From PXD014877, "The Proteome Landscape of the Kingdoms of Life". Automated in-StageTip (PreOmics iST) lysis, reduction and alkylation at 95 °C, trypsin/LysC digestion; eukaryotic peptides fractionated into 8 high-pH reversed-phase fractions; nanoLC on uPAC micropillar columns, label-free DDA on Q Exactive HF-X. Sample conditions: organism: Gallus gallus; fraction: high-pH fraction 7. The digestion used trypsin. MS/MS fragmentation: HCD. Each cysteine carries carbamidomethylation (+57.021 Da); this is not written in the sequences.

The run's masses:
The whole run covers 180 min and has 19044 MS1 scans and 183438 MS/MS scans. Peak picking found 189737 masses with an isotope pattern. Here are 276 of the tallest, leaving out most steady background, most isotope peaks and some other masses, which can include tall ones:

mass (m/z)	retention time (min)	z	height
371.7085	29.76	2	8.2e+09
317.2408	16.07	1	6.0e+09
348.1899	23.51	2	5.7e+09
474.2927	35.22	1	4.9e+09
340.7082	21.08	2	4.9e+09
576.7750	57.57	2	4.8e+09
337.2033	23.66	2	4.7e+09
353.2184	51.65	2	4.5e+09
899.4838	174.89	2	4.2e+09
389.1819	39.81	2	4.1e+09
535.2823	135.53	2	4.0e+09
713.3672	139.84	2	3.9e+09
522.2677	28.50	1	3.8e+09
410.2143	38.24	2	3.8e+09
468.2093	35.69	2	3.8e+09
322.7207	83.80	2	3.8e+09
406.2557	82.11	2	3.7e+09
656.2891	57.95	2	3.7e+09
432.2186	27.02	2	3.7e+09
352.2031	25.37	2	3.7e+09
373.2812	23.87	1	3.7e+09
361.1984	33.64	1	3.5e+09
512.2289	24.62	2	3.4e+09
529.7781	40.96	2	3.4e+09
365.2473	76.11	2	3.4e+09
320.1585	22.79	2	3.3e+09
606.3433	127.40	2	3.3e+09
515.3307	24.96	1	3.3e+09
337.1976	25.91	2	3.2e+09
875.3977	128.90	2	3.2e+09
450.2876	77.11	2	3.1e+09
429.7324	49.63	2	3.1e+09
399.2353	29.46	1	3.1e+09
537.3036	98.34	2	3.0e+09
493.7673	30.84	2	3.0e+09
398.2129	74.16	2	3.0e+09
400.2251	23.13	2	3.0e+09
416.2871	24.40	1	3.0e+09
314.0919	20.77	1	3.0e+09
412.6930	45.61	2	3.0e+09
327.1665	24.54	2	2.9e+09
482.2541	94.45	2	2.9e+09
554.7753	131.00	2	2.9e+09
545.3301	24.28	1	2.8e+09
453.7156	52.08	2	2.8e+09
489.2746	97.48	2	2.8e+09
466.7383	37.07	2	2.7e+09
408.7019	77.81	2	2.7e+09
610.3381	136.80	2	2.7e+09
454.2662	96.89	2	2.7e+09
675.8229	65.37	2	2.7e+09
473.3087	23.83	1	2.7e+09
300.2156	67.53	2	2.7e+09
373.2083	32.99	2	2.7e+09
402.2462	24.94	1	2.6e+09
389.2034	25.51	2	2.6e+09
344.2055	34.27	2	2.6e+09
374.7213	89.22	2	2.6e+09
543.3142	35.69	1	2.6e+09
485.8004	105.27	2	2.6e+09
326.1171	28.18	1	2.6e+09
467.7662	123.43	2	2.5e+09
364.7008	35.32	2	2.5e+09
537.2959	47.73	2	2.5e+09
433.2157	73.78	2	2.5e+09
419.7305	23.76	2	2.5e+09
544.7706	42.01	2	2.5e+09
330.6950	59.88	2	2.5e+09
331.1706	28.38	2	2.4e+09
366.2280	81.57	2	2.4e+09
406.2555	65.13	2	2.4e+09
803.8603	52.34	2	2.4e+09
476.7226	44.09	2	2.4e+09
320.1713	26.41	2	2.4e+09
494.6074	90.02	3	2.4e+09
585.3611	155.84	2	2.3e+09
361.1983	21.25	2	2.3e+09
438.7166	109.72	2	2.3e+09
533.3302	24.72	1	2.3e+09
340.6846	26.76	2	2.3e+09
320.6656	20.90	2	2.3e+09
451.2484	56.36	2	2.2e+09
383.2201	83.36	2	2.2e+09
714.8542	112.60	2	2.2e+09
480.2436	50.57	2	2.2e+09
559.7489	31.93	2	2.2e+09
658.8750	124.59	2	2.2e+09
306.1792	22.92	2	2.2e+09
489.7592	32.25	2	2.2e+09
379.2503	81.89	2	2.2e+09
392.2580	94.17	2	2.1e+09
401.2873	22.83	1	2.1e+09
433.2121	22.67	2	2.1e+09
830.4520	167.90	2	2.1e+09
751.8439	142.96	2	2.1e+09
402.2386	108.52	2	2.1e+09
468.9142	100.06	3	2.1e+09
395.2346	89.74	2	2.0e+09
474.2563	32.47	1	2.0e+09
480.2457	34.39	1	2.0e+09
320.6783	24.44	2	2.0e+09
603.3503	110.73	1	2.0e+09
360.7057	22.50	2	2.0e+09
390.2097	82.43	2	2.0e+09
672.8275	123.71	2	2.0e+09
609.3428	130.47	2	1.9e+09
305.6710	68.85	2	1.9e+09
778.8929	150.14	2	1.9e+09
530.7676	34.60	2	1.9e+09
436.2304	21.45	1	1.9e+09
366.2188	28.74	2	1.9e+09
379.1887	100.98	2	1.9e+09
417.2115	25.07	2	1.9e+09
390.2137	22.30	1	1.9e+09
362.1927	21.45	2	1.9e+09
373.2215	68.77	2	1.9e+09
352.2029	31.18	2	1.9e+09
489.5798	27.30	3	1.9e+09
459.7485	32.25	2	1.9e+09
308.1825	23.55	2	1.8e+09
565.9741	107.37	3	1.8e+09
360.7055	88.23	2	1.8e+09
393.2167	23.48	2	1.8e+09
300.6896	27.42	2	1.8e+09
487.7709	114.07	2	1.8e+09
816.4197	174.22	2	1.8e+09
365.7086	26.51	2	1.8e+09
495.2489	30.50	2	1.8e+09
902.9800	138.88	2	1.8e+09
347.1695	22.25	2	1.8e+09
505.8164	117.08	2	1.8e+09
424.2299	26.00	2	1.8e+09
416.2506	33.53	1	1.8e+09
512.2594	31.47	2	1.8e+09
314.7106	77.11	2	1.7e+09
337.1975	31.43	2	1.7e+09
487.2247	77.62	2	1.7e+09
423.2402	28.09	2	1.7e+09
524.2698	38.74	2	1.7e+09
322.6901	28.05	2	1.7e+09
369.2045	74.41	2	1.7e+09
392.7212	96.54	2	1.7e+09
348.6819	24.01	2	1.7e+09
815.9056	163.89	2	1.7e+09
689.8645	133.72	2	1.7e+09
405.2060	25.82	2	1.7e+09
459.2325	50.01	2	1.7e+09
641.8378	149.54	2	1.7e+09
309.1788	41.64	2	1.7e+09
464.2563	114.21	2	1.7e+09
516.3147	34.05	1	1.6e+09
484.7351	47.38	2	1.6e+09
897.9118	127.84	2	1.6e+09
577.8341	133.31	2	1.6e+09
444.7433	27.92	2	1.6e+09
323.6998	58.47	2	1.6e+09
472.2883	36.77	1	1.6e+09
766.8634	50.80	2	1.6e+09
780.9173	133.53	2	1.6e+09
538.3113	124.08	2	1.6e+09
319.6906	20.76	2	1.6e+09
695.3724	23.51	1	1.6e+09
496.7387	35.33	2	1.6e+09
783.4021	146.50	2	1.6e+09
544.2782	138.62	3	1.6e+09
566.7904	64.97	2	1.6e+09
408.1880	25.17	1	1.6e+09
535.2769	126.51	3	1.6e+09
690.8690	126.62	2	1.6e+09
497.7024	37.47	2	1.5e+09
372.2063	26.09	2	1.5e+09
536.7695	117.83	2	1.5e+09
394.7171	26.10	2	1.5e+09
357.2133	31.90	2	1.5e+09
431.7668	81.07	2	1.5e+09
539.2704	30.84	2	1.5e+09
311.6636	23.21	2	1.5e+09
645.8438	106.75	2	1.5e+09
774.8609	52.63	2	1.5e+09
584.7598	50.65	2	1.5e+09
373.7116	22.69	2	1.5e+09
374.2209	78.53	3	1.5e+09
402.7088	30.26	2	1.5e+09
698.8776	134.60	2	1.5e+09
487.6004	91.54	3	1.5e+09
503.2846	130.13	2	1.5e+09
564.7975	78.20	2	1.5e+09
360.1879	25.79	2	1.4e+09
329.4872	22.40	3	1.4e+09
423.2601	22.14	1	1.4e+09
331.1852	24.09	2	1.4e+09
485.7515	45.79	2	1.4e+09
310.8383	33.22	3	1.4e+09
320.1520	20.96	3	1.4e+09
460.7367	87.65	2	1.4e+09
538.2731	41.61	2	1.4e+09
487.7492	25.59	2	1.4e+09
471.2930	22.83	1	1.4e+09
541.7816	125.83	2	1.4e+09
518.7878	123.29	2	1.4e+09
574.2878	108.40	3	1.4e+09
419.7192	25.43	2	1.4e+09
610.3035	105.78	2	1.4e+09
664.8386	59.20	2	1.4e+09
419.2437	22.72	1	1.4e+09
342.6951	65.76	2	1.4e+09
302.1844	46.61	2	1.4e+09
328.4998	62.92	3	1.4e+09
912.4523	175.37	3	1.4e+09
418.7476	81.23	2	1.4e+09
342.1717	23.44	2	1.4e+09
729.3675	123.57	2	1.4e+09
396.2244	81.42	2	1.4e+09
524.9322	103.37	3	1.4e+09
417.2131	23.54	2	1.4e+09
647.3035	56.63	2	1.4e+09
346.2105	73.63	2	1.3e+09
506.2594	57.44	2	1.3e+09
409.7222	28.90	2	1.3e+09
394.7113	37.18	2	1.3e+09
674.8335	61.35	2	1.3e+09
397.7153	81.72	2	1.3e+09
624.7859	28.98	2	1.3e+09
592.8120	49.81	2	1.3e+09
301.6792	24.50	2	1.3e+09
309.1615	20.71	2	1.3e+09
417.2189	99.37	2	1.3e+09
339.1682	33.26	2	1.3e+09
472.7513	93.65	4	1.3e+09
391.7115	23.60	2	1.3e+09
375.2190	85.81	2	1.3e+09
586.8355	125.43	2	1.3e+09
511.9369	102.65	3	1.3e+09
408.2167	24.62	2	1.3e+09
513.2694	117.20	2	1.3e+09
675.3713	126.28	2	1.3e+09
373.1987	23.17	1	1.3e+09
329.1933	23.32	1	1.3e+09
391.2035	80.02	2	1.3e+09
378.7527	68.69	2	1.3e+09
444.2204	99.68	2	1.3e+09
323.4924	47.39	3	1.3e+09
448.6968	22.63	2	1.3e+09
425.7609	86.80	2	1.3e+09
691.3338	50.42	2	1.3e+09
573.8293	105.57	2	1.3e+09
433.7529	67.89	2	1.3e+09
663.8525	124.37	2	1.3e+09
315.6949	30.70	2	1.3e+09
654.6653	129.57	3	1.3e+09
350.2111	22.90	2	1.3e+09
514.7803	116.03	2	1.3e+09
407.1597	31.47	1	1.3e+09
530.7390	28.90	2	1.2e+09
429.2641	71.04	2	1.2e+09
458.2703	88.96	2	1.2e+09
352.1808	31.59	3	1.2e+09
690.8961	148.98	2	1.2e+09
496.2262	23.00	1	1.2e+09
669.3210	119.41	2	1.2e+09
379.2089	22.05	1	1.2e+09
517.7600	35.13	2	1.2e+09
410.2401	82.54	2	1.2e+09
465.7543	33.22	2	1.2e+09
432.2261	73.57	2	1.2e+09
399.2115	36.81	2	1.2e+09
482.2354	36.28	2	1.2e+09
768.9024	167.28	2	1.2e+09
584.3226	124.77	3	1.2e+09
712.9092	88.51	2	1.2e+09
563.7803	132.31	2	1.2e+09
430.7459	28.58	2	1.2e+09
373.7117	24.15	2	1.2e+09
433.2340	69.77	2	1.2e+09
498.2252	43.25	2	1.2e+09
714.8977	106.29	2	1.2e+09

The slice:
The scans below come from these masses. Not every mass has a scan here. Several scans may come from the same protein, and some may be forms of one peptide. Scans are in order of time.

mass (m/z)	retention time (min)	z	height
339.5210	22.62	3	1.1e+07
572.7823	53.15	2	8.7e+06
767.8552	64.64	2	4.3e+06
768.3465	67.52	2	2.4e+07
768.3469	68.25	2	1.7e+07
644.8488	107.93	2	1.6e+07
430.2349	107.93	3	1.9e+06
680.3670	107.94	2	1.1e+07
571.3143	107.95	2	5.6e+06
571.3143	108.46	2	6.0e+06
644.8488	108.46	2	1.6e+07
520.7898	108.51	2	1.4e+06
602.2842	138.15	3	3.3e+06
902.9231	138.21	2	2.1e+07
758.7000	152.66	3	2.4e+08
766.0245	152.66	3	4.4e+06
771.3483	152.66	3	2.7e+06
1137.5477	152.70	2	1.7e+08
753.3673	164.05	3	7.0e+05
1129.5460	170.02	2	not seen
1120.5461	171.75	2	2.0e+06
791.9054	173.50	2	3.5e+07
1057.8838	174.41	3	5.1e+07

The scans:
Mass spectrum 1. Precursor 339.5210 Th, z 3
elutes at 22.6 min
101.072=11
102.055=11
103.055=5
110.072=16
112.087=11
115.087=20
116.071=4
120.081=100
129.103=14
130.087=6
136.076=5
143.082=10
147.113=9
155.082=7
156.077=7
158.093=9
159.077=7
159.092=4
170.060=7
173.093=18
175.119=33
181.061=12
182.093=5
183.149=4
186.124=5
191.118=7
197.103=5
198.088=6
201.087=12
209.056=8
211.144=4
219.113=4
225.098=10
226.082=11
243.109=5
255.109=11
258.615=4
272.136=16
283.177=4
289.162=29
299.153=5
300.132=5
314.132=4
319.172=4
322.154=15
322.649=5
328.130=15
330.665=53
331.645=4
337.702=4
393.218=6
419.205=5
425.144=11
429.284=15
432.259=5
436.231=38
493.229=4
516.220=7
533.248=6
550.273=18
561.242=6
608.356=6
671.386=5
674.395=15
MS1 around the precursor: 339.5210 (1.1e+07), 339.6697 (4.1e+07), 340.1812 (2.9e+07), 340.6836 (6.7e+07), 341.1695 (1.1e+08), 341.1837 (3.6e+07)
Labelled peaks: no ion series assigned
Top hit: none found

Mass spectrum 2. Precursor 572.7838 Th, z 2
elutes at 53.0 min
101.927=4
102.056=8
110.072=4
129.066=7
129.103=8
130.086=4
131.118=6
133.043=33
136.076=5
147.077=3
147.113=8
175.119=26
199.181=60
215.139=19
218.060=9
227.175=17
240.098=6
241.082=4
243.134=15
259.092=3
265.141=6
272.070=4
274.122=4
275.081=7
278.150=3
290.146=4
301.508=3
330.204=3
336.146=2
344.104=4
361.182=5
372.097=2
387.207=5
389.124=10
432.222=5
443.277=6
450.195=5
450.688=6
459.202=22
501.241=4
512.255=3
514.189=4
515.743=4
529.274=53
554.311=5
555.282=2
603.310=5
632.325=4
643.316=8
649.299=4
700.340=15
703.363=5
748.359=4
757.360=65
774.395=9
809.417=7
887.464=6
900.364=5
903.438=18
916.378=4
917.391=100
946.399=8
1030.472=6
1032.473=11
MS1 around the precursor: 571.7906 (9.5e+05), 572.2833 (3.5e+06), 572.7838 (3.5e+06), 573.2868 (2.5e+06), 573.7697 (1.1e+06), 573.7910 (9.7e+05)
Labelled peaks: y(1) +R at 175.119, y(2) +D at 290.146, y(3) +A at 361.182, y(4) +A at 432.222, y(5) +P at 529.274, y(5)(2+) at 265.141, y(6) +N at 643.316, y(7) +G at 700.340, y(8) +G at 757.360, y(9) +C at 917.391, y(9)(2+) at 459.202, y(10) +L at 1030.472, y(10)(2+) at 515.743, b(2) +LL at 227.175, b(3) +C at 387.207, y(9)-NH3 at 900.364, y(9)-H2O(2+) at 450.195, y(9)-NH3(2+) at 450.688, a(2) at 199.181, internal CG at 218.060, internal LC at 274.122, internal CGG at 275.081, internal CGGN at 389.124, imm(C(cam)) at 133.043
Top hit: LLCGGNPAADR picked at isotope +1
Match probability: 99%
Other candidates: none

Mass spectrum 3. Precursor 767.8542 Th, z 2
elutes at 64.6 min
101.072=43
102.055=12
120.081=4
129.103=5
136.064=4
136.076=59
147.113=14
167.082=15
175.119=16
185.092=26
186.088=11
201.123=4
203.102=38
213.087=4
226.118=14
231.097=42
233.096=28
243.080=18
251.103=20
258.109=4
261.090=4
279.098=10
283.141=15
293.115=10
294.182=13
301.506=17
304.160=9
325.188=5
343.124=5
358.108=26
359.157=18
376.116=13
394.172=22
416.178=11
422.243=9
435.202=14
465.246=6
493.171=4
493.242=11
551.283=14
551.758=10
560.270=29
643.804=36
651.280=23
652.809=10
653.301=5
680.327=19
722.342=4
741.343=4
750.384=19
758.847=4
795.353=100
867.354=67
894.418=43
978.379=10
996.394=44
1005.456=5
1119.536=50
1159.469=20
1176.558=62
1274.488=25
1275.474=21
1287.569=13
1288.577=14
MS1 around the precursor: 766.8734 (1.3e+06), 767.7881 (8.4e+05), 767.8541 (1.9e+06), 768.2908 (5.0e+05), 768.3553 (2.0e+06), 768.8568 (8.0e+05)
Labelled peaks: y(1) +K at 147.113, y(2) +F at 294.182, y(3) +Q at 422.243, y(4) +E at 551.283, y(5) +E at 680.327, y(6) +D at 795.353, y(7) +V at 894.418, y(9) +PQ at 1119.536, y(9)(2+) at 560.270, y(10) +G at 1176.558, y(11)(2+) +Q at 652.809, b(2) +TE at 231.097, b(3) +Q at 359.157, b(4) +G at 416.178, y(1)-H2O at 129.103, y(8)-NH3 at 1005.456, y(9)-NH3(2+) at 551.758, y(11)-H2O(2+) at 643.804, b(2)-H2O at 213.087, b(7)-H2O at 722.342, a(2) at 203.102, parent-H2O(2+) at 758.847, internal QG at 186.088, internal PQ at 226.118, internal EQ at 258.109, internal QGP at 283.141, internal PQV at 325.188, imm(Q) at 101.072, imm(E) at 102.055, imm(F) at 120.081
Top hit: TEQGPQVDEEQFK
Match probability: 99%
Other candidates: none

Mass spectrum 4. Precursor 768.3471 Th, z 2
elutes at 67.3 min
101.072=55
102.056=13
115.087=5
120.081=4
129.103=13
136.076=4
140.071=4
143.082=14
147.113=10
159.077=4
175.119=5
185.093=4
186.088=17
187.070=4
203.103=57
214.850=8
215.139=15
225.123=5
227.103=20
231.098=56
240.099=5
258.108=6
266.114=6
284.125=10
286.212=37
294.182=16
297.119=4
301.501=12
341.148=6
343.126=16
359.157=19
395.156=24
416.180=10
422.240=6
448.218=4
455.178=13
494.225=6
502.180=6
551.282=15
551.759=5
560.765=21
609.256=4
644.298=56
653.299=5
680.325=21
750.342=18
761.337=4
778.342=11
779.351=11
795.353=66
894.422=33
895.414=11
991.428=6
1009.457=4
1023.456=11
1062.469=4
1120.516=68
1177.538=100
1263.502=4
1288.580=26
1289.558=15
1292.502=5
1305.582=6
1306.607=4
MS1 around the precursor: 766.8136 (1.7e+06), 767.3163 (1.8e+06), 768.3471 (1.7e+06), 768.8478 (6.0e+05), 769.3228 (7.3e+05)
Relative to scan 3, this peptide measures about 0.99 Da heavier. Shared peaks include that scan's b(4), y(1), y(2), y(3), y(4), y(5), y(6) and y(7). Moved by the same mass, divided by the ion's charge: that scan's y(9) to 1120.516, y(9)(2+) to 560.765, y(10) to 1177.538, y(11)(2+) to 653.299.
Labelled peaks: y(1) +K at 147.113, y(2) +F at 294.182, y(3) +Q at 422.240, y(4) +E at 551.282, y(5) +E at 680.325, y(6) +D at 795.353, y(7) +V at 894.422, y(8) +Q(deam) at 1023.456, y(9) +P at 1120.516, y(9)(2+) at 560.765, y(10) +G at 1177.538, y(11)(2+) +Q at 653.299, b(2) +TE at 231.098, b(3) +Q at 359.157, b(4) +G at 416.180, y(1)-H2O at 129.103, y(9)-H2O(2+) at 551.759, y(11)-NH3 at 1288.580, y(11)-H2O(2+) at 644.298, b(3)-H2O at 341.148, a(2) at 203.103, internal QG at 186.088, internal PQ(deam) at 227.103, internal EQ-H2O at 240.099, internal EQ at 258.108, internal GPQ(deam) at 284.125, internal DEEQ at 502.180, imm(Q) at 101.072, imm(E) at 102.056, imm(F) at 120.081
Top hit: TEQGPQ(deam)VDEEQFK
Match probability: 98%
Other candidates: none

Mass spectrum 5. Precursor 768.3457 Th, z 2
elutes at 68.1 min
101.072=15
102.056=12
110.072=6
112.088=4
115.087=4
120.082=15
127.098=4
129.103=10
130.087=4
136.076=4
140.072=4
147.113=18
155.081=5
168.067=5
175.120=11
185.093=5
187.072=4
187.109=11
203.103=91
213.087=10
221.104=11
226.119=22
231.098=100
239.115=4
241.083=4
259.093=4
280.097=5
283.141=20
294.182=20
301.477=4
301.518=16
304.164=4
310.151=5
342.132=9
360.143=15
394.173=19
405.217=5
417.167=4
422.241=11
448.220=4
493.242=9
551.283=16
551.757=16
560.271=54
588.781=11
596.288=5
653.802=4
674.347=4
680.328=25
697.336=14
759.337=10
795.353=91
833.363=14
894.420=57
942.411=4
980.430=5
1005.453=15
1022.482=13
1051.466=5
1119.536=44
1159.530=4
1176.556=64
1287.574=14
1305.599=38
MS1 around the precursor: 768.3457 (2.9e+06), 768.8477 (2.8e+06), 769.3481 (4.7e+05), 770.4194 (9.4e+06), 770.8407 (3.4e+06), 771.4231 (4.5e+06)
Same precursor as scan 4. A modification may sit on another residue here, which would move the fragments between the two sites. Recurring here: scan 4's b(2), y(1), y(2), y(3), y(4), y(5), y(6) and y(7).
Labelled peaks: y(1) +K at 147.113, y(2) +F at 294.182, y(3) +Q at 422.241, y(4) +E at 551.283, y(5) +E at 680.328, y(6) +D at 795.353, y(7) +V at 894.420, y(8) +Q at 1022.482, y(9) +P at 1119.536, y(9)(2+) at 560.271, y(10) +G at 1176.556, y(10)(2+) at 588.781, y(11) +Q(deam) at 1305.599, b(2) +TE at 231.098, b(3) +Q(deam) at 360.143, b(4) +G at 417.167, y(1)-H2O at 129.103, y(1)-NH3 at 130.087, y(3)-NH3 at 405.217, y(8)-NH3 at 1005.453, y(9)-NH3(2+) at 551.757, y(10)-NH3 at 1159.530, b(2)-H2O at 213.087, b(3)-H2O at 342.132, a(2) at 203.103, parent-H2O(2+) at 759.337, internal GP at 155.081, internal Q(deam)G at 187.072, internal PQ at 226.119, internal EQ(deam)-H2O at 241.083, internal EQ(deam) at 259.093, internal GPQ at 283.141, imm(Q) at 101.072, imm(E) at 102.056, imm(F) at 120.082
Top hit: TEQ(deam)GPQVDEEQFK
Match probability: 99%
Other candidates: none

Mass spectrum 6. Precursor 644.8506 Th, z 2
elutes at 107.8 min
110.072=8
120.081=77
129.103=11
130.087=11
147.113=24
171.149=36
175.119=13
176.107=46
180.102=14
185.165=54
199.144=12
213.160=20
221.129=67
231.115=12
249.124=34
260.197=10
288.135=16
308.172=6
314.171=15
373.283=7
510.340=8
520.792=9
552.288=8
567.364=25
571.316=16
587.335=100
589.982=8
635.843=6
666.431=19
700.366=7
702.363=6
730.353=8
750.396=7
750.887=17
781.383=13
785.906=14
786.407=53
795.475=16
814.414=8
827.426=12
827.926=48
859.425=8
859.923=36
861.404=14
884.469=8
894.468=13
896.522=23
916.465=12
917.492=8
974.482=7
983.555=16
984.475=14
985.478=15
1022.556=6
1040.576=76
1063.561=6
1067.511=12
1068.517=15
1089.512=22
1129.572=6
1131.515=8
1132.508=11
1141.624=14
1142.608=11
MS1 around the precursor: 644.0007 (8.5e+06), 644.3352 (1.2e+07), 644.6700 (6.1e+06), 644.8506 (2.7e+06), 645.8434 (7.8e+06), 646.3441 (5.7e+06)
Labelled peaks: y(1) +K at 147.113, y(2) +I at 260.197, y(3) +L at 373.283, y(4) +H at 510.340, y(5) +G at 567.364, y(6) +V at 666.431, y(7) +E at 795.475, y(8) +T at 896.522, y(9) +S at 983.555, y(10) +G at 1040.576, y(10)(2+) at 520.792, y(11) +T at 1141.624, y(11)(2+) at 571.316, b(2) +FT at 249.124, y(1)-H2O at 129.103, y(1)-NH3 at 130.087, y(10)-H2O at 1022.556, b(2)-H2O at 231.115, b(3)-H2O at 288.135, a(2) at 221.129, parent-H2O(2+) at 635.843, internal GHL at 308.172, imm(H) at 110.072, imm(F) at 120.081
Top hit: FTGSTEVGHLIK
Match probability: 99%
Other candidates: none

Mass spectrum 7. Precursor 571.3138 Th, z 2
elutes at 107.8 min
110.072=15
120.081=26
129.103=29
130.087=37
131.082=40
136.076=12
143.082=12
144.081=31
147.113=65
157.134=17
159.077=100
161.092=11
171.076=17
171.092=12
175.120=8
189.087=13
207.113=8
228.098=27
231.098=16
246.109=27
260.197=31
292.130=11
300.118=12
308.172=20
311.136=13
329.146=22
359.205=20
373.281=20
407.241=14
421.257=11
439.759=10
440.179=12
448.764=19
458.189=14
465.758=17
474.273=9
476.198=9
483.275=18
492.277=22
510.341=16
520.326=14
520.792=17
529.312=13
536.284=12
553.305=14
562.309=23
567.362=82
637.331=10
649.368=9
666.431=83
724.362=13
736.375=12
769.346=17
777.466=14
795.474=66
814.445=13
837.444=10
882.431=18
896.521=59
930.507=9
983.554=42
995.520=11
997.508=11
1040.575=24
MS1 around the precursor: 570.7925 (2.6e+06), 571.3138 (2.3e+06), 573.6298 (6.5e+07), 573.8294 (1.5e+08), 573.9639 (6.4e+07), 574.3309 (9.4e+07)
Against scan 6, this peptide measures about 147.07 Da lighter. The two peak together, so the shorter may have broken off the longer in the ion source. The peaks in common include scan 6's y(4), y(5), y(6), y(7), y(8), y(9), y(10) and y(10)(2+).
Labelled peaks: y(1) +K at 147.113, y(2) +I at 260.197, y(3) +L at 373.281, y(4) +H at 510.341, y(5) +G at 567.362, y(6) +V at 666.431, y(7) +E at 795.474, y(8) +T at 896.521, y(8)(2+) at 448.764, y(9) +S at 983.554, y(9)(2+) at 492.277, y(10) +G at 1040.575, y(10)(2+) at 520.792, b(2) +TG at 159.077, b(3) +S at 246.109, b(5) +TE at 476.198, b(8) +VGH at 769.346, b(9) +L at 882.431, b(10) +I at 995.520, y(1)-H2O at 129.103, y(1)-NH3 at 130.087, y(7)-H2O at 777.466, y(8)-H2O(2+) at 439.759, y(9)-H2O(2+) at 483.275, b(3)-H2O at 228.098, b(4)-H2O at 329.146, b(5)-H2O at 458.189, a(2) at 131.082, parent-H2O(2+) at 562.309, internal ST-CO at 161.092, internal ST-H2O at 171.076, internal ST at 189.087, internal TE at 231.098, internal GHL at 308.172, internal VGHL at 407.241, internal GHLI at 421.257, imm(H) at 110.072
Top hit: TGSTEVGHLIK
Match probability: 99%
Other candidates: none

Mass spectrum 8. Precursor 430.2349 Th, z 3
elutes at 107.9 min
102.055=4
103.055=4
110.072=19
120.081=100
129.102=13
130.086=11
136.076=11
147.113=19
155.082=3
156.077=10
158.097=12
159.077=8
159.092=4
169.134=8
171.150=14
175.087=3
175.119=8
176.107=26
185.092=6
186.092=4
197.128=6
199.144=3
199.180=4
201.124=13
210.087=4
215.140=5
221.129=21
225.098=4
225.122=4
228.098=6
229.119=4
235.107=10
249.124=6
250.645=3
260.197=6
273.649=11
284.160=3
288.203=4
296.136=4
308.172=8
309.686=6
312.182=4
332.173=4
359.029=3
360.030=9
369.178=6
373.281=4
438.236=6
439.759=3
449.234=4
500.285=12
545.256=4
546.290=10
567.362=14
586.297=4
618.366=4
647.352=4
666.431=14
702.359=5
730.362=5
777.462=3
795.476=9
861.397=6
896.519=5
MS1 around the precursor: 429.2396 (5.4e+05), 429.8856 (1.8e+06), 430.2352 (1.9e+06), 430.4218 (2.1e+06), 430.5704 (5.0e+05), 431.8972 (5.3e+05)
The same neutral mass as scan 6, at another charge and at about the same time. Recurring here: scan 6's b(2), y(1), y(2), y(3), y(5), y(6), y(7) and y(8).
Labelled peaks: y(1) +K at 147.113, y(2) +I at 260.197, y(3) +L at 373.281, y(5) +GH at 567.362, y(6) +V at 666.431, y(7) +E at 795.476, y(8) +T at 896.519, b(2) +FT at 249.124, y(1)-H2O at 129.102, y(1)-NH3 at 130.086, y(7)-H2O at 777.462, y(8)-H2O(2+) at 439.759, a(2) at 221.129, internal TG at 159.077, internal EV-CO at 201.124, internal EV at 229.119, internal GHL at 308.172, imm(E) at 102.055, imm(H) at 110.072, imm(F) at 120.081
Top hit: FTGSTEVGHLIK
Match probability: 99%
Other candidates: none

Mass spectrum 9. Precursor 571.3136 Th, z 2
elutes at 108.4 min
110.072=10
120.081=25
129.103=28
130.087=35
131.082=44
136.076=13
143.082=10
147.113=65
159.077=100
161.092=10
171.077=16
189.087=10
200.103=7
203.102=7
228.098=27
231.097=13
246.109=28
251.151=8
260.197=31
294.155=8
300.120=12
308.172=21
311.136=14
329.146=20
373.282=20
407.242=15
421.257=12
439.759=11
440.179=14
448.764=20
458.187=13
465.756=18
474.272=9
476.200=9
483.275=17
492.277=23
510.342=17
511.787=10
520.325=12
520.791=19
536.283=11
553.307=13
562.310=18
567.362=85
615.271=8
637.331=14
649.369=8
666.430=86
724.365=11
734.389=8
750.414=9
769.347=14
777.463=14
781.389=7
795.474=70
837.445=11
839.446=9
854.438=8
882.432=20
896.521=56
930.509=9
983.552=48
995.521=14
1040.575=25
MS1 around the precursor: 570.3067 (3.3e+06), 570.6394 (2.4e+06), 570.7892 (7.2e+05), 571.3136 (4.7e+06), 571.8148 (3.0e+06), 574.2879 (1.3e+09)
The same precursor as scan 7. The peaks in common include scan 7's y(6), y(7), y(8), y(8)(2+), y(9), y(9)(2+), y(10) and y(10)(2+).
Labelled peaks: y(1) +K at 147.113, y(2) +I at 260.197, y(3) +L at 373.282, y(4) +H at 510.342, y(5) +G at 567.362, y(6) +V at 666.430, y(7) +E at 795.474, y(8) +T at 896.521, y(8)(2+) at 448.764, y(9) +S at 983.552, y(9)(2+) at 492.277, y(10) +G at 1040.575, y(10)(2+) at 520.791, b(2) +TG at 159.077, b(3) +S at 246.109, b(5) +TE at 476.200, b(8) +VGH at 769.347, b(9) +L at 882.432, b(10) +I at 995.521, y(1)-H2O at 129.103, y(1)-NH3 at 130.087, y(7)-H2O at 777.463, y(8)-H2O(2+) at 439.759, y(9)-H2O(2+) at 483.275, y(10)-H2O(2+) at 511.787, b(3)-H2O at 228.098, b(4)-H2O at 329.146, b(5)-H2O at 458.187, a(2) at 131.082, a(9) at 854.438, parent-H2O(2+) at 562.310, internal ST-CO at 161.092, internal ST-H2O at 171.077, internal ST at 189.087, internal TE-CO at 203.102, internal TE at 231.097, internal HL at 251.151, internal VGH at 294.155, internal GHL at 308.172, internal VGHL at 407.242, internal GHLI at 421.257, imm(H) at 110.072
Top hit: TGSTEVGHLIK
Match probability: 99%
Other candidates: none

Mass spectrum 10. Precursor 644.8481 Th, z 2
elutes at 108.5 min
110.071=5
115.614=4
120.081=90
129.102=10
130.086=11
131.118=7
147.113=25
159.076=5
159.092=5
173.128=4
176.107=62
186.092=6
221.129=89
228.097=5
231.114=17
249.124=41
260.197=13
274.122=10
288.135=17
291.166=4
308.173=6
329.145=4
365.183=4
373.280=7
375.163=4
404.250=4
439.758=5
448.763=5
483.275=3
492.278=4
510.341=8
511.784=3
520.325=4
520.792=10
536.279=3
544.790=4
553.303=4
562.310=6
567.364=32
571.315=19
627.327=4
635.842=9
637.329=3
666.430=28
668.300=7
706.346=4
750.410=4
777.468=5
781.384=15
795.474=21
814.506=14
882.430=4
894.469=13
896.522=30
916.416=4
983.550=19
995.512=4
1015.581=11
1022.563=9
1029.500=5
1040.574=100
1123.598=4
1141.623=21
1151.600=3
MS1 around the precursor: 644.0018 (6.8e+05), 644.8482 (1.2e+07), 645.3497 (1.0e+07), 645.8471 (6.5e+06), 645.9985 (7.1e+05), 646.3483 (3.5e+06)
Same neutral mass as scan 8, at another charge. Recurring here: scan 8's b(2), y(1), y(2), y(3), y(5), y(6), y(7) and y(8).
Labelled peaks: y(1) +K at 147.113, y(2) +I at 260.197, y(3) +L at 373.280, y(4) +H at 510.341, y(5) +G at 567.364, y(6) +V at 666.430, y(7) +E at 795.474, y(8) +T at 896.522, y(8)(2+) at 448.763, y(9) +S at 983.550, y(9)(2+) at 492.278, y(10) +G at 1040.574, y(10)(2+) at 520.792, y(11) +T at 1141.623, y(11)(2+) at 571.315, b(2) +FT at 249.124, b(9) at 916.416, b(10) +L at 1029.500, y(1)-H2O at 129.102, y(1)-NH3 at 130.086, y(7)-H2O at 777.468, y(8)-H2O(2+) at 439.758, y(9)-H2O(2+) at 483.275, y(10)-H2O at 1022.563, y(10)-H2O(2+) at 511.784, y(11)-H2O(2+) at 562.310, b(2)-H2O at 231.114, b(3)-H2O at 288.135, b(4)-H2O at 375.163, a(2) at 221.129, parent-H2O(2+) at 635.842, internal TG at 159.076, internal GHL at 308.173, imm(H) at 110.071, imm(F) at 120.081
Top hit: FTGSTEVGHLIK
Match probability: 99%
Other candidates: none

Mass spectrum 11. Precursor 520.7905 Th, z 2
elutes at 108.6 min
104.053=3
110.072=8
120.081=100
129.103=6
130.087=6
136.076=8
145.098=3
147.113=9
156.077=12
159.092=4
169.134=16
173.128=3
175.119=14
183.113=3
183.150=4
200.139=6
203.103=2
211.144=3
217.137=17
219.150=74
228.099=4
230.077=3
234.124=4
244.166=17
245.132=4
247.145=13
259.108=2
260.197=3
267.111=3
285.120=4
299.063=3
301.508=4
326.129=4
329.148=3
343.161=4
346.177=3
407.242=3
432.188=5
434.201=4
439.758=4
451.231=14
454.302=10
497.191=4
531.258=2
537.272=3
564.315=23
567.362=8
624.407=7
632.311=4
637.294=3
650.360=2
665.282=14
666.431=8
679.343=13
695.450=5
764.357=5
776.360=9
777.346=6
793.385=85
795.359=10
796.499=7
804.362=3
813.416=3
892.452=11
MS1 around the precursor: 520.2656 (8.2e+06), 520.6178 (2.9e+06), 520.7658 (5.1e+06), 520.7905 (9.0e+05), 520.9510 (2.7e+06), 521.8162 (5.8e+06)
Against scan 9, this peptide measures about 101.05 Da lighter. Recurring here: scan 9's y(1), y(2), y(5) and y(6).
Labelled peaks: y(1) +K at 147.113, y(2) +I at 260.197, y(5) +GHL at 567.362, y(6) +V at 666.431, y(1)-H2O at 129.103, y(1)-NH3 at 130.087, y(8)-H2O(2+) at 439.758, b(3)-H2O at 228.099, imm(H) at 110.072
Top hit: GSTEVGHLIK
Match probability: 70%
Other candidates: none

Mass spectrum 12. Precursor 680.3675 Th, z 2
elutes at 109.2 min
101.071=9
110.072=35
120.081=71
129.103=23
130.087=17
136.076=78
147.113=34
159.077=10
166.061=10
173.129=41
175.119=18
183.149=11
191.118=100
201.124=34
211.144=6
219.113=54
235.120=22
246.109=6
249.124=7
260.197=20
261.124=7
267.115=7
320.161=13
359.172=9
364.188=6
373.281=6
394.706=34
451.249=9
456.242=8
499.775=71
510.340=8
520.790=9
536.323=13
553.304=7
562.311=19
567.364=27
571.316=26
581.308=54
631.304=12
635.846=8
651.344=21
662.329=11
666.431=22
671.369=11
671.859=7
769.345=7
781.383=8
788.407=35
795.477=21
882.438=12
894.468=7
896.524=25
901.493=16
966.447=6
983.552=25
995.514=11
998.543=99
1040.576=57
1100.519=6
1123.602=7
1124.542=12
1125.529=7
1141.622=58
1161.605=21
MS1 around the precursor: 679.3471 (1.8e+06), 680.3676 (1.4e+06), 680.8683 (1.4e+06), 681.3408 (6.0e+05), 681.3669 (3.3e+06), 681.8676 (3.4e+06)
Compared with scan 6, this peptide measures about 71.03 Da heavier. The two peak together, so the shorter may have broken off the longer in the ion source. The peaks in common include scan 6's y(6), y(7), y(8), y(9), y(10), y(10)(2+), y(11) and y(11)(2+). Moved by the same mass: scan 6's b(2) to 320.161 (b(3) here).
Labelled peaks: y(1) +K at 147.113, y(2) +I at 260.197, y(3) +L at 373.281, y(4) +H at 510.340, y(5) +G at 567.364, y(6) +V at 666.431, y(7) +E at 795.477, y(8) +T at 896.524, y(9) +S at 983.552, y(10) +G at 1040.576, y(10)(2+) at 520.790, y(11) +T at 1141.622, y(11)(2+) at 571.316, b(2) +AF at 219.113, b(3) +T at 320.161, y(1)-H2O at 129.103, y(1)-NH3 at 130.087, y(11)-H2O at 1123.602, y(11)-H2O(2+) at 562.311, y(12)-H2O(2+) at 635.846, b(4)-H2O at 359.172, a(2) at 191.118, parent-H2O(2+) at 671.369, parent-NH3(2+) at 671.859, internal TG at 159.077, internal TGS at 246.109, internal FT at 249.124, imm(H) at 110.072, imm(F) at 120.081
Top hit: AFTGSTEVGHLIK
Match probability: 99%
Other candidates: none

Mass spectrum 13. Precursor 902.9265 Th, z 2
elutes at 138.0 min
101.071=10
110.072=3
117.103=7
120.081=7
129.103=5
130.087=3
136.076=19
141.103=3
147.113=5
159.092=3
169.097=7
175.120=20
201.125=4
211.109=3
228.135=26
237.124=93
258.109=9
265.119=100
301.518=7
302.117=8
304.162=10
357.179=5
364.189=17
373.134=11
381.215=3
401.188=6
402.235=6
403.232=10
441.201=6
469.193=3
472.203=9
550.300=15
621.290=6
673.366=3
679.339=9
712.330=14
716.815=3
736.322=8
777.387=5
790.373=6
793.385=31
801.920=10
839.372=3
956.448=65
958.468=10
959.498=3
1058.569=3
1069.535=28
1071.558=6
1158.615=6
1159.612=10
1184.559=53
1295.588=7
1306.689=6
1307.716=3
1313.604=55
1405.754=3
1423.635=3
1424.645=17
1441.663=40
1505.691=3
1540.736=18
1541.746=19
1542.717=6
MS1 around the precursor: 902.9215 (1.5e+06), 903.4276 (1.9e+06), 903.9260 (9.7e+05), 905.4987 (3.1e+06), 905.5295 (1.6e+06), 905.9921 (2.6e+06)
Labelled peaks: y(1) +R at 175.120, y(2) +E at 304.162, y(3) +V at 403.232, y(4) +F at 550.300, y(5) +E at 679.339, y(6) +N at 793.385, y(7) +Y at 956.448, y(8) +I at 1069.535, y(9) +D at 1184.559, y(10) +E at 1313.604, y(11) +Q at 1441.663, y(12) +V at 1540.736, b(2) +TY at 265.119, b(3) +V at 364.189, b(5) +QE at 621.290, b(6) +D at 736.322, y(10)-H2O at 1295.588, y(11)-NH3 at 1424.645, y(11)-H2O(2+) at 712.330, a(2) at 237.124, internal VQ at 228.135, internal QE at 258.109, internal VQE at 357.179, internal QED at 373.134, internal VQED at 472.203, imm(Q) at 101.071, imm(F) at 120.081, imm(Y) at 136.076, y(12)+i at 1541.746
Top hit: TYVQEDIYNEFVER
Match probability: 99%
Other candidates: none

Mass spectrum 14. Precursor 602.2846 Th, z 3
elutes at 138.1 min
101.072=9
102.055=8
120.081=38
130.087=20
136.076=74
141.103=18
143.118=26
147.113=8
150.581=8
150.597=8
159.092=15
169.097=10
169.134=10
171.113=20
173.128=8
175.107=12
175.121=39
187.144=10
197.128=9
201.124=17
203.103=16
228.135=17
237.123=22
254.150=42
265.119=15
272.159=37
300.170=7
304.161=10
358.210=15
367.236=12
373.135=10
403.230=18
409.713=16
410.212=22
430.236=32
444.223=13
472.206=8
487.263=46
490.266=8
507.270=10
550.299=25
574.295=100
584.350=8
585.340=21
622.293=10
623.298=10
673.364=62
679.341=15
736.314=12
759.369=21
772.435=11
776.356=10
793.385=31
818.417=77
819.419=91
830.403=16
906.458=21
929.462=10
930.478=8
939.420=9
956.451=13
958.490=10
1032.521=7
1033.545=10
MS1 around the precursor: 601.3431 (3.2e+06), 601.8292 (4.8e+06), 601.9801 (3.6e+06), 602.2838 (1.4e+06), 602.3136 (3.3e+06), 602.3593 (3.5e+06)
Same neutral mass as scan 13, at another charge and at about the same time. Recurring here: scan 13's b(6), y(1), y(2), y(3), y(4), y(5), y(6) and y(7).
Labelled peaks: y(1) +R at 175.121, y(2) +E at 304.161, y(3) +V at 403.230, y(4) +F at 550.299, y(5) +E at 679.341, y(6) +N at 793.385, y(7) +Y at 956.451, b(2) +TY at 265.119, b(6) at 736.314, y(6)-NH3 at 776.356, y(7)-NH3 at 939.420, a(2) at 237.123, internal QED at 373.135, internal VQED at 472.206, imm(Q) at 101.072, imm(E) at 102.055, imm(F) at 120.081, imm(Y) at 136.076
Top hit: TYVQEDIYNEFVER
Match probability: 99%
Other candidates: none

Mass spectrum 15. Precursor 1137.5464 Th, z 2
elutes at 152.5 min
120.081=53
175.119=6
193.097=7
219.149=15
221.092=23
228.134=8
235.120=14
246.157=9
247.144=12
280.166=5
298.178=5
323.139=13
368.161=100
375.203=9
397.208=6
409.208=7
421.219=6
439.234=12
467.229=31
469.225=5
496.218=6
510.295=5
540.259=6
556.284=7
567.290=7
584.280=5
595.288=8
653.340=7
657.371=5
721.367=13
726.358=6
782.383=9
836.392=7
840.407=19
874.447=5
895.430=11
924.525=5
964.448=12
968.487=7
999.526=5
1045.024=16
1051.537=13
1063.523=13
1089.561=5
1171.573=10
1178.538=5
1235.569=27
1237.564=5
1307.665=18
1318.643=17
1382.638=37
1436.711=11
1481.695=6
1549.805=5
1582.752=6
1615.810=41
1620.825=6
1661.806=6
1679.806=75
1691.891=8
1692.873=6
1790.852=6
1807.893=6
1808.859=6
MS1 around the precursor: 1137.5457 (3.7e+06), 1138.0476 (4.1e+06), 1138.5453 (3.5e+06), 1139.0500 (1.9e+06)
Labelled peaks: y(1) +R at 175.119, y(2) +A at 246.157, y(6) at 721.367, y(7) +D at 836.392, y(8) +Q at 964.448, y(9) +V at 1063.523, y(10) +D at 1178.538, y(11) +G at 1235.569, y(12) +F at 1382.638, y(13) +V at 1481.695, y(14) +T at 1582.752, y(15) +P at 1679.806, y(15)(2+) at 840.407, b(2) +GY at 221.092, b(3) +F at 368.161, b(4) +V at 467.229, b(5) +Q at 595.288, y(6)-CH4SO at 657.371, y(9)-CH4SO at 999.526, y(11)-CH4SO at 1171.573, y(12)-CH4SO at 1318.643, y(15)-CH4SO at 1615.810, y(15)-H2O at 1661.806, y(16)-NH3 at 1790.852, y(16)-H2O(2+) at 895.430, b(8)-H2O at 874.447, a(2) at 193.097, a(4) at 439.234, a(5) at 567.290, internal FV-CO at 219.149, internal VQ at 228.134, internal FV at 247.144, internal PTV-H2O at 280.166, internal PTV at 298.178, internal FVQ at 375.203, imm(F) at 120.081
Top hit: GYFVQPTVFGDVQDNM(ox)TIAR
Match probability: 99%
Other candidates: none

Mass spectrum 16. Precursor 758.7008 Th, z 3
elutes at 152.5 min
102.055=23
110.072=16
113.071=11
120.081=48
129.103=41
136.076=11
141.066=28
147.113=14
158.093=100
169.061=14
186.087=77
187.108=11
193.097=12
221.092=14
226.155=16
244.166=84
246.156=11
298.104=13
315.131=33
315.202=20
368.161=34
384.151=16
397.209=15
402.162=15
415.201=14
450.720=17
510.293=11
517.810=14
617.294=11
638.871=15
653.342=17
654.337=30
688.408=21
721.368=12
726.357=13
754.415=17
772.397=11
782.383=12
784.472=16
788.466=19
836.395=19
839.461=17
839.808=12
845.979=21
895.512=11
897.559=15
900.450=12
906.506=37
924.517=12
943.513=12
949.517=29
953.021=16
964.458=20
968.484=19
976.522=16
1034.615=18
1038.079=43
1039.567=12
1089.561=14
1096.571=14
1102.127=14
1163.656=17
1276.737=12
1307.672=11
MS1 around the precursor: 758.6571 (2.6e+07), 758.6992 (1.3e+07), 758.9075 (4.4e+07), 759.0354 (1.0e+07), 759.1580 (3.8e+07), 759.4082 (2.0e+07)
Same neutral mass as scan 15, at another charge and at about the same time. Recurring here: that scan's b(2), b(3), y(2), y(6), y(7) and y(8).
Labelled peaks: y(2) +AR at 246.156, y(6) at 721.368, y(7) +D at 836.395, y(8) +Q at 964.458, b(2) +GY at 221.092, b(3) +F at 368.161, y(1)-NH3 at 158.093, y(7)-CH4SO at 772.397, y(8)-CH4SO at 900.450, a(2) at 193.097, internal PTVFGD at 617.294, imm(F) at 120.081, imm(Y) at 136.076
Top hit: GYFVQPTVFGDVQDNM(ox)TIAR
Match probability: 90%
Other candidates: none

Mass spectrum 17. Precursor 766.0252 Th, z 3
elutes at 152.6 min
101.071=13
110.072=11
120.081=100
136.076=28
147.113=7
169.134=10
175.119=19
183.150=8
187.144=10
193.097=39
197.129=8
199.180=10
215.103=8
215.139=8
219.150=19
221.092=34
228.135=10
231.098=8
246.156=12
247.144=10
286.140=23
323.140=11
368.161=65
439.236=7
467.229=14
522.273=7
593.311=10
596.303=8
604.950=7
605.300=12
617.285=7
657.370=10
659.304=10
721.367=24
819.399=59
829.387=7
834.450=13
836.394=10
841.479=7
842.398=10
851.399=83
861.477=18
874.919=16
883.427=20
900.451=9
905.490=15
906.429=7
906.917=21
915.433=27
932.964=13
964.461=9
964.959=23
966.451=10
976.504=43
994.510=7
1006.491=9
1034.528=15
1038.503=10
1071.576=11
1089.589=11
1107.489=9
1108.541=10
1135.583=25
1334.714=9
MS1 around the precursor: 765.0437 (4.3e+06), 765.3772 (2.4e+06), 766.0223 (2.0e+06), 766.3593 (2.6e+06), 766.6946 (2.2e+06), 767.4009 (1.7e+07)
Labelled peaks: y(1) +R at 175.119, y(2) +A at 246.156, y(6) at 721.367, y(7) +D at 836.394, y(8) +Q at 964.461, y(15)(2+) at 851.399, y(16)(2+) +Q at 915.433, y(17)(2+) +V at 964.959, y(18)(2+) +F at 1038.503, b(2) +GY at 221.092, b(3) +F at 368.161, b(4) +V at 467.229, y(6)-CH4SO at 657.370, y(8)-CH4SO at 900.451, y(15)-CH4SO(2+) at 819.399, y(15)-H2O(2+) at 842.398, y(16)-CH4SO(2+) at 883.427, y(16)-H2O(2+) at 906.429, y(16)-NH3(2+) at 906.917, y(17)-CH4SO(2+) at 932.964, y(18)-CH4SO(2+) at 1006.491, a(2) at 193.097, a(4) at 439.236, internal TI-CO at 187.144, internal TI-H2O at 197.129, internal TI at 215.139, internal FV-CO at 219.150, internal VQ at 228.135, internal FV at 247.144, imm(Q) at 101.071, imm(F) at 120.081, imm(Y) at 136.076
Top hit: GYFVQPTVFGDVQDNM(ox)TIAR with a sodium ion in place of a proton (+21.982 Da); the site is not settled
Match probability: 40%
Other candidates: none

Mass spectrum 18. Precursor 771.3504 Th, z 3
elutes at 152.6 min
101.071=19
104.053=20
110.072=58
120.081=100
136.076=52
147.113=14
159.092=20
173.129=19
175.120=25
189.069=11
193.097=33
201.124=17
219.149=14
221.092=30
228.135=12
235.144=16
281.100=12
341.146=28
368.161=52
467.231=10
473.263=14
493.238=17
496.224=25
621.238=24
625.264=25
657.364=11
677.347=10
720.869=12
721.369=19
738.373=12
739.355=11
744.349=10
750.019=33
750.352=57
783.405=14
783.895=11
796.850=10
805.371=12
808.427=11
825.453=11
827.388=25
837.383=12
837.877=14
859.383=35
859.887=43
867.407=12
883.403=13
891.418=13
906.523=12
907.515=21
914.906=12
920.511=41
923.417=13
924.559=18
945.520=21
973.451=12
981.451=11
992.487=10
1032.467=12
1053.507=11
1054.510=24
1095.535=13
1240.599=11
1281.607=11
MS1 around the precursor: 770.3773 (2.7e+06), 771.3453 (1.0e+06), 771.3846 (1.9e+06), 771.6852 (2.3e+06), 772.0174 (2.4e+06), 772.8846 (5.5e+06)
Labelled peaks: y(1) +R at 175.120, y(6) at 721.369, y(15)(2+) at 859.383, y(16)(2+) +Q at 923.417, b(2) +GY at 221.092, b(3) +F at 368.161, b(4) +V at 467.231, y(15)-CH4SO(2+) at 827.388, y(16)-CH4SO(2+) at 891.418, y(16)-NH3(2+) at 914.906, a(2) at 193.097, parent-CH4SO(3+) at 750.019, imm(Q) at 101.071, imm(M) at 104.053, imm(F) at 120.081, imm(Y) at 136.076, parent-CH4SO(3+)+i at 750.352, y(15)(2+)+i at 859.887
Top hit: GYFVQPTVFGDVQDNM(ox)TIAR plus a calcium ion in place of two protons (+37.947 Da), site not determined
Match probability: 40%
Other candidates: none

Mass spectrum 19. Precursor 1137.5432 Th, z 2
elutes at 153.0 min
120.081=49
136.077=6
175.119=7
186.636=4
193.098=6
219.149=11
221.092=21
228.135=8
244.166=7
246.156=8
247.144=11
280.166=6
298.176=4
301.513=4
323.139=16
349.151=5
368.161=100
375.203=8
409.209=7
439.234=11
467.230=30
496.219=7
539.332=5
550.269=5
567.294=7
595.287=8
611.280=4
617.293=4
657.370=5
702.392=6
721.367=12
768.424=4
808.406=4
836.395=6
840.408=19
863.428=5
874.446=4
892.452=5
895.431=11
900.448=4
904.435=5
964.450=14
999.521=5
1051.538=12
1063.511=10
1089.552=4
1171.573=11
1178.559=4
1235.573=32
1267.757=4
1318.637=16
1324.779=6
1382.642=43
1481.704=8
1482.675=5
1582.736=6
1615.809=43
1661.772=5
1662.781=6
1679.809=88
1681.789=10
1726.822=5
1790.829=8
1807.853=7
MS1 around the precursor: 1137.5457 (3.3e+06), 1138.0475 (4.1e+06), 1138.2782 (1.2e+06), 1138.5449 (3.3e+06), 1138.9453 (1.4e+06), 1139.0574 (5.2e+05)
Same precursor as scan 15. The peaks in common include that scan's y(9), y(10), y(11), y(12), y(13), y(14), y(15) and y(15)(2+).
Labelled peaks: y(1) +R at 175.119, y(2) +A at 246.156, y(6) at 721.367, y(7) +D at 836.395, y(8) +Q at 964.450, y(9) +V at 1063.511, y(10) +D at 1178.559, y(11) +G at 1235.573, y(12) +F at 1382.642, y(13) +V at 1481.704, y(14) +T at 1582.736, y(15) +P at 1679.809, y(15)(2+) at 840.408, y(16) +Q at 1807.853, y(16)(2+) at 904.435, b(2) +GY at 221.092, b(3) +F at 368.161, b(4) +V at 467.230, b(5) +Q at 595.287, b(8) +PTV at 892.452, y(6)-CH4SO at 657.370, y(9)-CH4SO at 999.521, y(11)-CH4SO at 1171.573, y(12)-CH4SO at 1318.637, y(15)-CH4SO at 1615.809, y(15)-NH3 at 1662.781, y(15)-CH4SO(2+) at 808.406, y(16)-NH3 at 1790.829, y(16)-H2O(2+) at 895.431, b(8)-H2O at 874.446, a(2) at 193.098, a(4) at 439.234, a(5) at 567.294, internal FV-CO at 219.149, internal VQ at 228.135, internal FV at 247.144, internal PTV-H2O at 280.166, internal PTV at 298.176, internal FVQ at 375.203, internal PTVFGD at 617.293, imm(F) at 120.081, imm(Y) at 136.077
Top hit: GYFVQPTVFGDVQDNM(ox)TIAR
Match probability: 99%
Other candidates: none

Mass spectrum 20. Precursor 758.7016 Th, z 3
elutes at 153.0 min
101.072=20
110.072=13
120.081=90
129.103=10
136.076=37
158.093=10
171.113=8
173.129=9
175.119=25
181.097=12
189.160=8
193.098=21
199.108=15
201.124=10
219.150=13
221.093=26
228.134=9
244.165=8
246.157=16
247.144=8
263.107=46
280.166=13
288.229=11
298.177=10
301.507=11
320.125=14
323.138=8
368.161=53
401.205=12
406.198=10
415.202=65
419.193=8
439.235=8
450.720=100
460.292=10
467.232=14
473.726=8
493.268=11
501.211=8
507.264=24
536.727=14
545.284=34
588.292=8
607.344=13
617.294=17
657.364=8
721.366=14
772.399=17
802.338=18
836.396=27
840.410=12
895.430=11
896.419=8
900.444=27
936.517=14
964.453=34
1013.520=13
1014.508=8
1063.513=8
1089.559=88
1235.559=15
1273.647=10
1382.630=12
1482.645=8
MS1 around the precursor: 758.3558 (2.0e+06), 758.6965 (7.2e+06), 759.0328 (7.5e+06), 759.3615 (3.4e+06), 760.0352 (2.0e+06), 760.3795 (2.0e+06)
The same precursor as scan 16. The peaks in common include that scan's b(2), b(3), y(2), y(6), y(7) and y(8).
Labelled peaks: y(1) +R at 175.119, y(2) +A at 246.157, y(4) +TI at 460.292, y(6) +NM(ox) at 721.366, y(7) +D at 836.396, y(8) +Q at 964.453, y(9) +V at 1063.513, y(11) +GD at 1235.559, y(12) +F at 1382.630, y(15)(2+) +PTV at 840.410, b(2) +GY at 221.093, b(3) +F at 368.161, b(4) +V at 467.232, y(1)-NH3 at 158.093, y(7)-CH4SO at 772.399, y(8)-H2O(2+) at 473.726, y(16)-H2O(2+) at 895.430, a(2) at 193.098, a(4) at 439.235, internal PTV-H2O at 280.166, internal PTV at 298.177, internal FGD at 320.125, internal VFGD at 419.193, internal PTVFGD at 617.294, imm(Q) at 101.072, imm(F) at 120.081, imm(Y) at 136.076
Top hit: GYFVQPTVFGDVQDNM(ox)TIAR
Match probability: 99%
Other candidates: none

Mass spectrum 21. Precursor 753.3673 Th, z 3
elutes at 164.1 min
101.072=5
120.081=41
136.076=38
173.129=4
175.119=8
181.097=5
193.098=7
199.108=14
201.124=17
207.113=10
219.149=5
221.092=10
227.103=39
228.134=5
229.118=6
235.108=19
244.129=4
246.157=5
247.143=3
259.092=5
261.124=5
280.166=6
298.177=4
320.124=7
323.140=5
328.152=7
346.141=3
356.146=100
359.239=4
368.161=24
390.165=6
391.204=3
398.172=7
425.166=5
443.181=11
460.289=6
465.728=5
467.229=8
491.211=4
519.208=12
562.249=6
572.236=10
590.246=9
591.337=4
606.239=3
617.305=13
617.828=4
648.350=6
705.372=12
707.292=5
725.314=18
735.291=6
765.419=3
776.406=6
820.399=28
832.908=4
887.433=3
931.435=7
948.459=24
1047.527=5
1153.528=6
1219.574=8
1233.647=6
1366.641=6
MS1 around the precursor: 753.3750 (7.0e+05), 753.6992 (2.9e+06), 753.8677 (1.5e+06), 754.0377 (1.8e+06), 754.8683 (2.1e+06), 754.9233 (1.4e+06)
Against scan 19, this peptide measures about 15.99 Da lighter. Shared peaks include scan 19's b(2), b(3), b(4), y(1) and y(2). Moved by the same mass: scan 19's y(6) to 705.372, y(7) to 820.399, y(8) to 948.459, y(9) to 1047.527, y(11) to 1219.574.
Labelled peaks: y(1) +R at 175.119, y(2) +A at 246.157, y(3) +I at 359.239, y(4) +T at 460.289, y(6) +NM at 705.372, y(7) +D at 820.399, y(8) +Q at 948.459, y(9) +V at 1047.527, y(11) +GD at 1219.574, y(12) +F at 1366.641, b(2) +GY at 221.092, b(3) +F at 368.161, b(4) +V at 467.229, y(8)-NH3 at 931.435, y(8)-H2O(2+) at 465.728, y(16)-H2O(2+) at 887.433, a(2) at 193.098, internal PTV-H2O at 280.166, internal PTV at 298.177, internal FGD at 320.124, imm(Q) at 101.072, imm(F) at 120.081, imm(Y) at 136.076
Top hit: GYFVQPTVFGDVQDNMTIAR
Match probability: 99%
Other candidates: none

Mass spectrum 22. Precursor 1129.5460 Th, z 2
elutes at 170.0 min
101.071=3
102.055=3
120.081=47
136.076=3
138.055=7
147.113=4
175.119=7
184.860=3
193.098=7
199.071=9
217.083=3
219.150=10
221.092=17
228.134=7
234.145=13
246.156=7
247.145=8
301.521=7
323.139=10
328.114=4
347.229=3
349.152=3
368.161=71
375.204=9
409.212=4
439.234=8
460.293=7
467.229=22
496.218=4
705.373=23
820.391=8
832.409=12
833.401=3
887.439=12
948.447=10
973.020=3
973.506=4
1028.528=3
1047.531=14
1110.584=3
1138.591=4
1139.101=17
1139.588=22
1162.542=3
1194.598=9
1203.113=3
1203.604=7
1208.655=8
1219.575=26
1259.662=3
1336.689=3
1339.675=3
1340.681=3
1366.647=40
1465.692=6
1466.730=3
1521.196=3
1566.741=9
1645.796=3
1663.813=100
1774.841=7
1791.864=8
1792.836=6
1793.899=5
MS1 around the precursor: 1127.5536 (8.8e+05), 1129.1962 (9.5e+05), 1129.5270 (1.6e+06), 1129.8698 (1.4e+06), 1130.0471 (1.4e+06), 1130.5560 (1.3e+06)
The same neutral mass as scan 21, at another charge, but 6 min later. The peaks in common include that scan's y(2), y(4), y(6), y(7), y(8), y(9), y(11) and y(12).
Labelled peaks: y(1) +R at 175.119, y(2) +A at 246.156, y(4) +TI at 460.293, y(6) +NM at 705.373, y(7) +D at 820.391, y(8) +Q at 948.447, y(9) +V at 1047.531, y(10) +D at 1162.542, y(11) +G at 1219.575, y(12) +F at 1366.647, y(13) +V at 1465.692, y(14) +T at 1566.741, y(15) +P at 1663.813, y(15)(2+) at 832.409, y(16) +Q at 1791.864, b(2) +GY at 221.092, b(3) +F at 368.161, b(4) +V at 467.229, y(15)-H2O at 1645.796, y(16)-NH3 at 1774.841, y(16)-H2O(2+) at 887.439, a(2) at 193.098, a(4) at 439.234, internal FV-CO at 219.150, internal VQ at 228.134, internal FV at 247.145, internal FVQ at 375.204, imm(Q) at 101.071, imm(F) at 120.081, imm(Y) at 136.076
Top hit: GYFVQPTVFGDVQDNMTIAR
Match probability: 99%
Other candidates: none

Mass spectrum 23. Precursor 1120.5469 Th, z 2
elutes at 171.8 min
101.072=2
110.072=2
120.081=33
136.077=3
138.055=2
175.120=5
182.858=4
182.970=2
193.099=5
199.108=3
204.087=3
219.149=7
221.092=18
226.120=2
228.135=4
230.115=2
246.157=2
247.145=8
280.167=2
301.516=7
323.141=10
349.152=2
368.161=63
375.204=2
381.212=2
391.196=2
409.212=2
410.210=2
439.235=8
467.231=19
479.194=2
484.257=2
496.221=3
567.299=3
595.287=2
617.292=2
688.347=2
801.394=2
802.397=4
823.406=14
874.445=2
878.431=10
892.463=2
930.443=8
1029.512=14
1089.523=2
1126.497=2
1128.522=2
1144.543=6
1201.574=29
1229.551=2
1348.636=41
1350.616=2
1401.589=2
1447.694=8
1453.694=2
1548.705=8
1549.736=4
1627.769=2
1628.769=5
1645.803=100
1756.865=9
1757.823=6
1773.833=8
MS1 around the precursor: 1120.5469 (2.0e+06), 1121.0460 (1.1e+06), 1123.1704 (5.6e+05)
Against scan 22, the neutral mass is about 18.00 Da lighter. The peaks in common include scan 22's b(2), b(3), b(4), y(1) and y(2). Shifted by that mass: that scan's y(7) to 802.397, y(8) to 930.443, y(9) to 1029.512, y(10) to 1144.543, y(11) to 1201.574.
Labelled peaks: y(1) +R at 175.120, y(2) +A at 246.157, y(7) at 802.397, y(8) +Q at 930.443, y(9) +V at 1029.512, y(10) +D at 1144.543, y(11) +G at 1201.574, y(12) +F at 1348.636, y(13) +V at 1447.694, y(15) +PT at 1645.803, y(15)(2+) at 823.406, b(2) +GY at 221.092, b(3) +F at 368.161, b(4) +V at 467.231, b(5) +Q at 595.287, b(8) +PTV at 892.463, y(6)-NH3 at 688.347, y(15)-H2O at 1627.769, y(15)-NH3 at 1628.769, y(16)-H2O(2+) at 878.431, b(8)-H2O at 874.445, a(2) at 193.099, a(4) at 439.235, internal PT at 199.108, internal FV-CO at 219.149, internal QP at 226.120, internal VQ at 228.135, internal FV at 247.145, internal FVQ at 375.204, internal YFV at 410.210, internal PTVFGD at 617.292, imm(Q) at 101.072, imm(F) at 120.081, imm(Y) at 136.077
Top hit: GYFVQPTVFGDVQD(-h2o)NMTIAR
Match probability: 85%
Other candidates: none

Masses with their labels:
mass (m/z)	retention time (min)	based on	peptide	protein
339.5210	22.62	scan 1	not assigned	-
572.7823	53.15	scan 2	LLCGGNPAADR picked at isotope +1	ALDH2
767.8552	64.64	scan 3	TEQGPQVDEEQFK	ALDH2
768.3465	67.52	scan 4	TEQGPQ(deam)VDEEQFK	ALDH2
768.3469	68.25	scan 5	TEQ(deam)GPQVDEEQFK	ALDH2
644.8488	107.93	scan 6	FTGSTEVGHLIK	ALDH2
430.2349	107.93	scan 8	FTGSTEVGHLIK	ALDH2
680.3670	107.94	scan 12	AFTGSTEVGHLIK	ALDH2
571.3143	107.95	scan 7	TGSTEVGHLIK	ALDH2
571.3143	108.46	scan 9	TGSTEVGHLIK	ALDH2
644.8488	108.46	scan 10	FTGSTEVGHLIK	ALDH2
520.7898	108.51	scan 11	GSTEVGHLIK (uncertain)	ALDH2, if the peptide is right
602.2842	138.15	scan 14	TYVQEDIYNEFVER	ALDH2
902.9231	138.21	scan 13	TYVQEDIYNEFVER	ALDH2
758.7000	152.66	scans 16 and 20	GYFVQPTVFGDVQDNM(ox)TIAR	ALDH2
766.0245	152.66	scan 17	GYFVQPTVFGDVQDNM(ox)TIAR with a sodium ion in place of a proton (+21.982 Da); the site is not settled (only a guess)	ALDH2, if the peptide is right
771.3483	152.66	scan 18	GYFVQPTVFGDVQDNM(ox)TIAR plus a calcium ion in place of two protons (+37.947 Da), site not determined (only a guess)	ALDH2, if the peptide is right
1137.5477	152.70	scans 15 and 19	GYFVQPTVFGDVQDNM(ox)TIAR	ALDH2
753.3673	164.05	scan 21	GYFVQPTVFGDVQDNMTIAR	ALDH2
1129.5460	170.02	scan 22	GYFVQPTVFGDVQDNMTIAR	ALDH2
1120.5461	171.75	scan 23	GYFVQPTVFGDVQD(-h2o)NMTIAR	ALDH2
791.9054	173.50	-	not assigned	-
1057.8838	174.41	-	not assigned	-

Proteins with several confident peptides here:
- Scans 2, 3, 4, 5, 6, 7, 8, 9, 10, 12, 13, 14, 15, 16, 19, 20, 21, 22 and 23: 7 peptides of aldehyde dehydrogenase (NAD(+)) (ALDH2, A0A8V1ABW8). These scans cover residues 327-339, 393-406, 424-436 and 452-482 of its 585 residues. Scans 11, 17 and 18 may belong here too.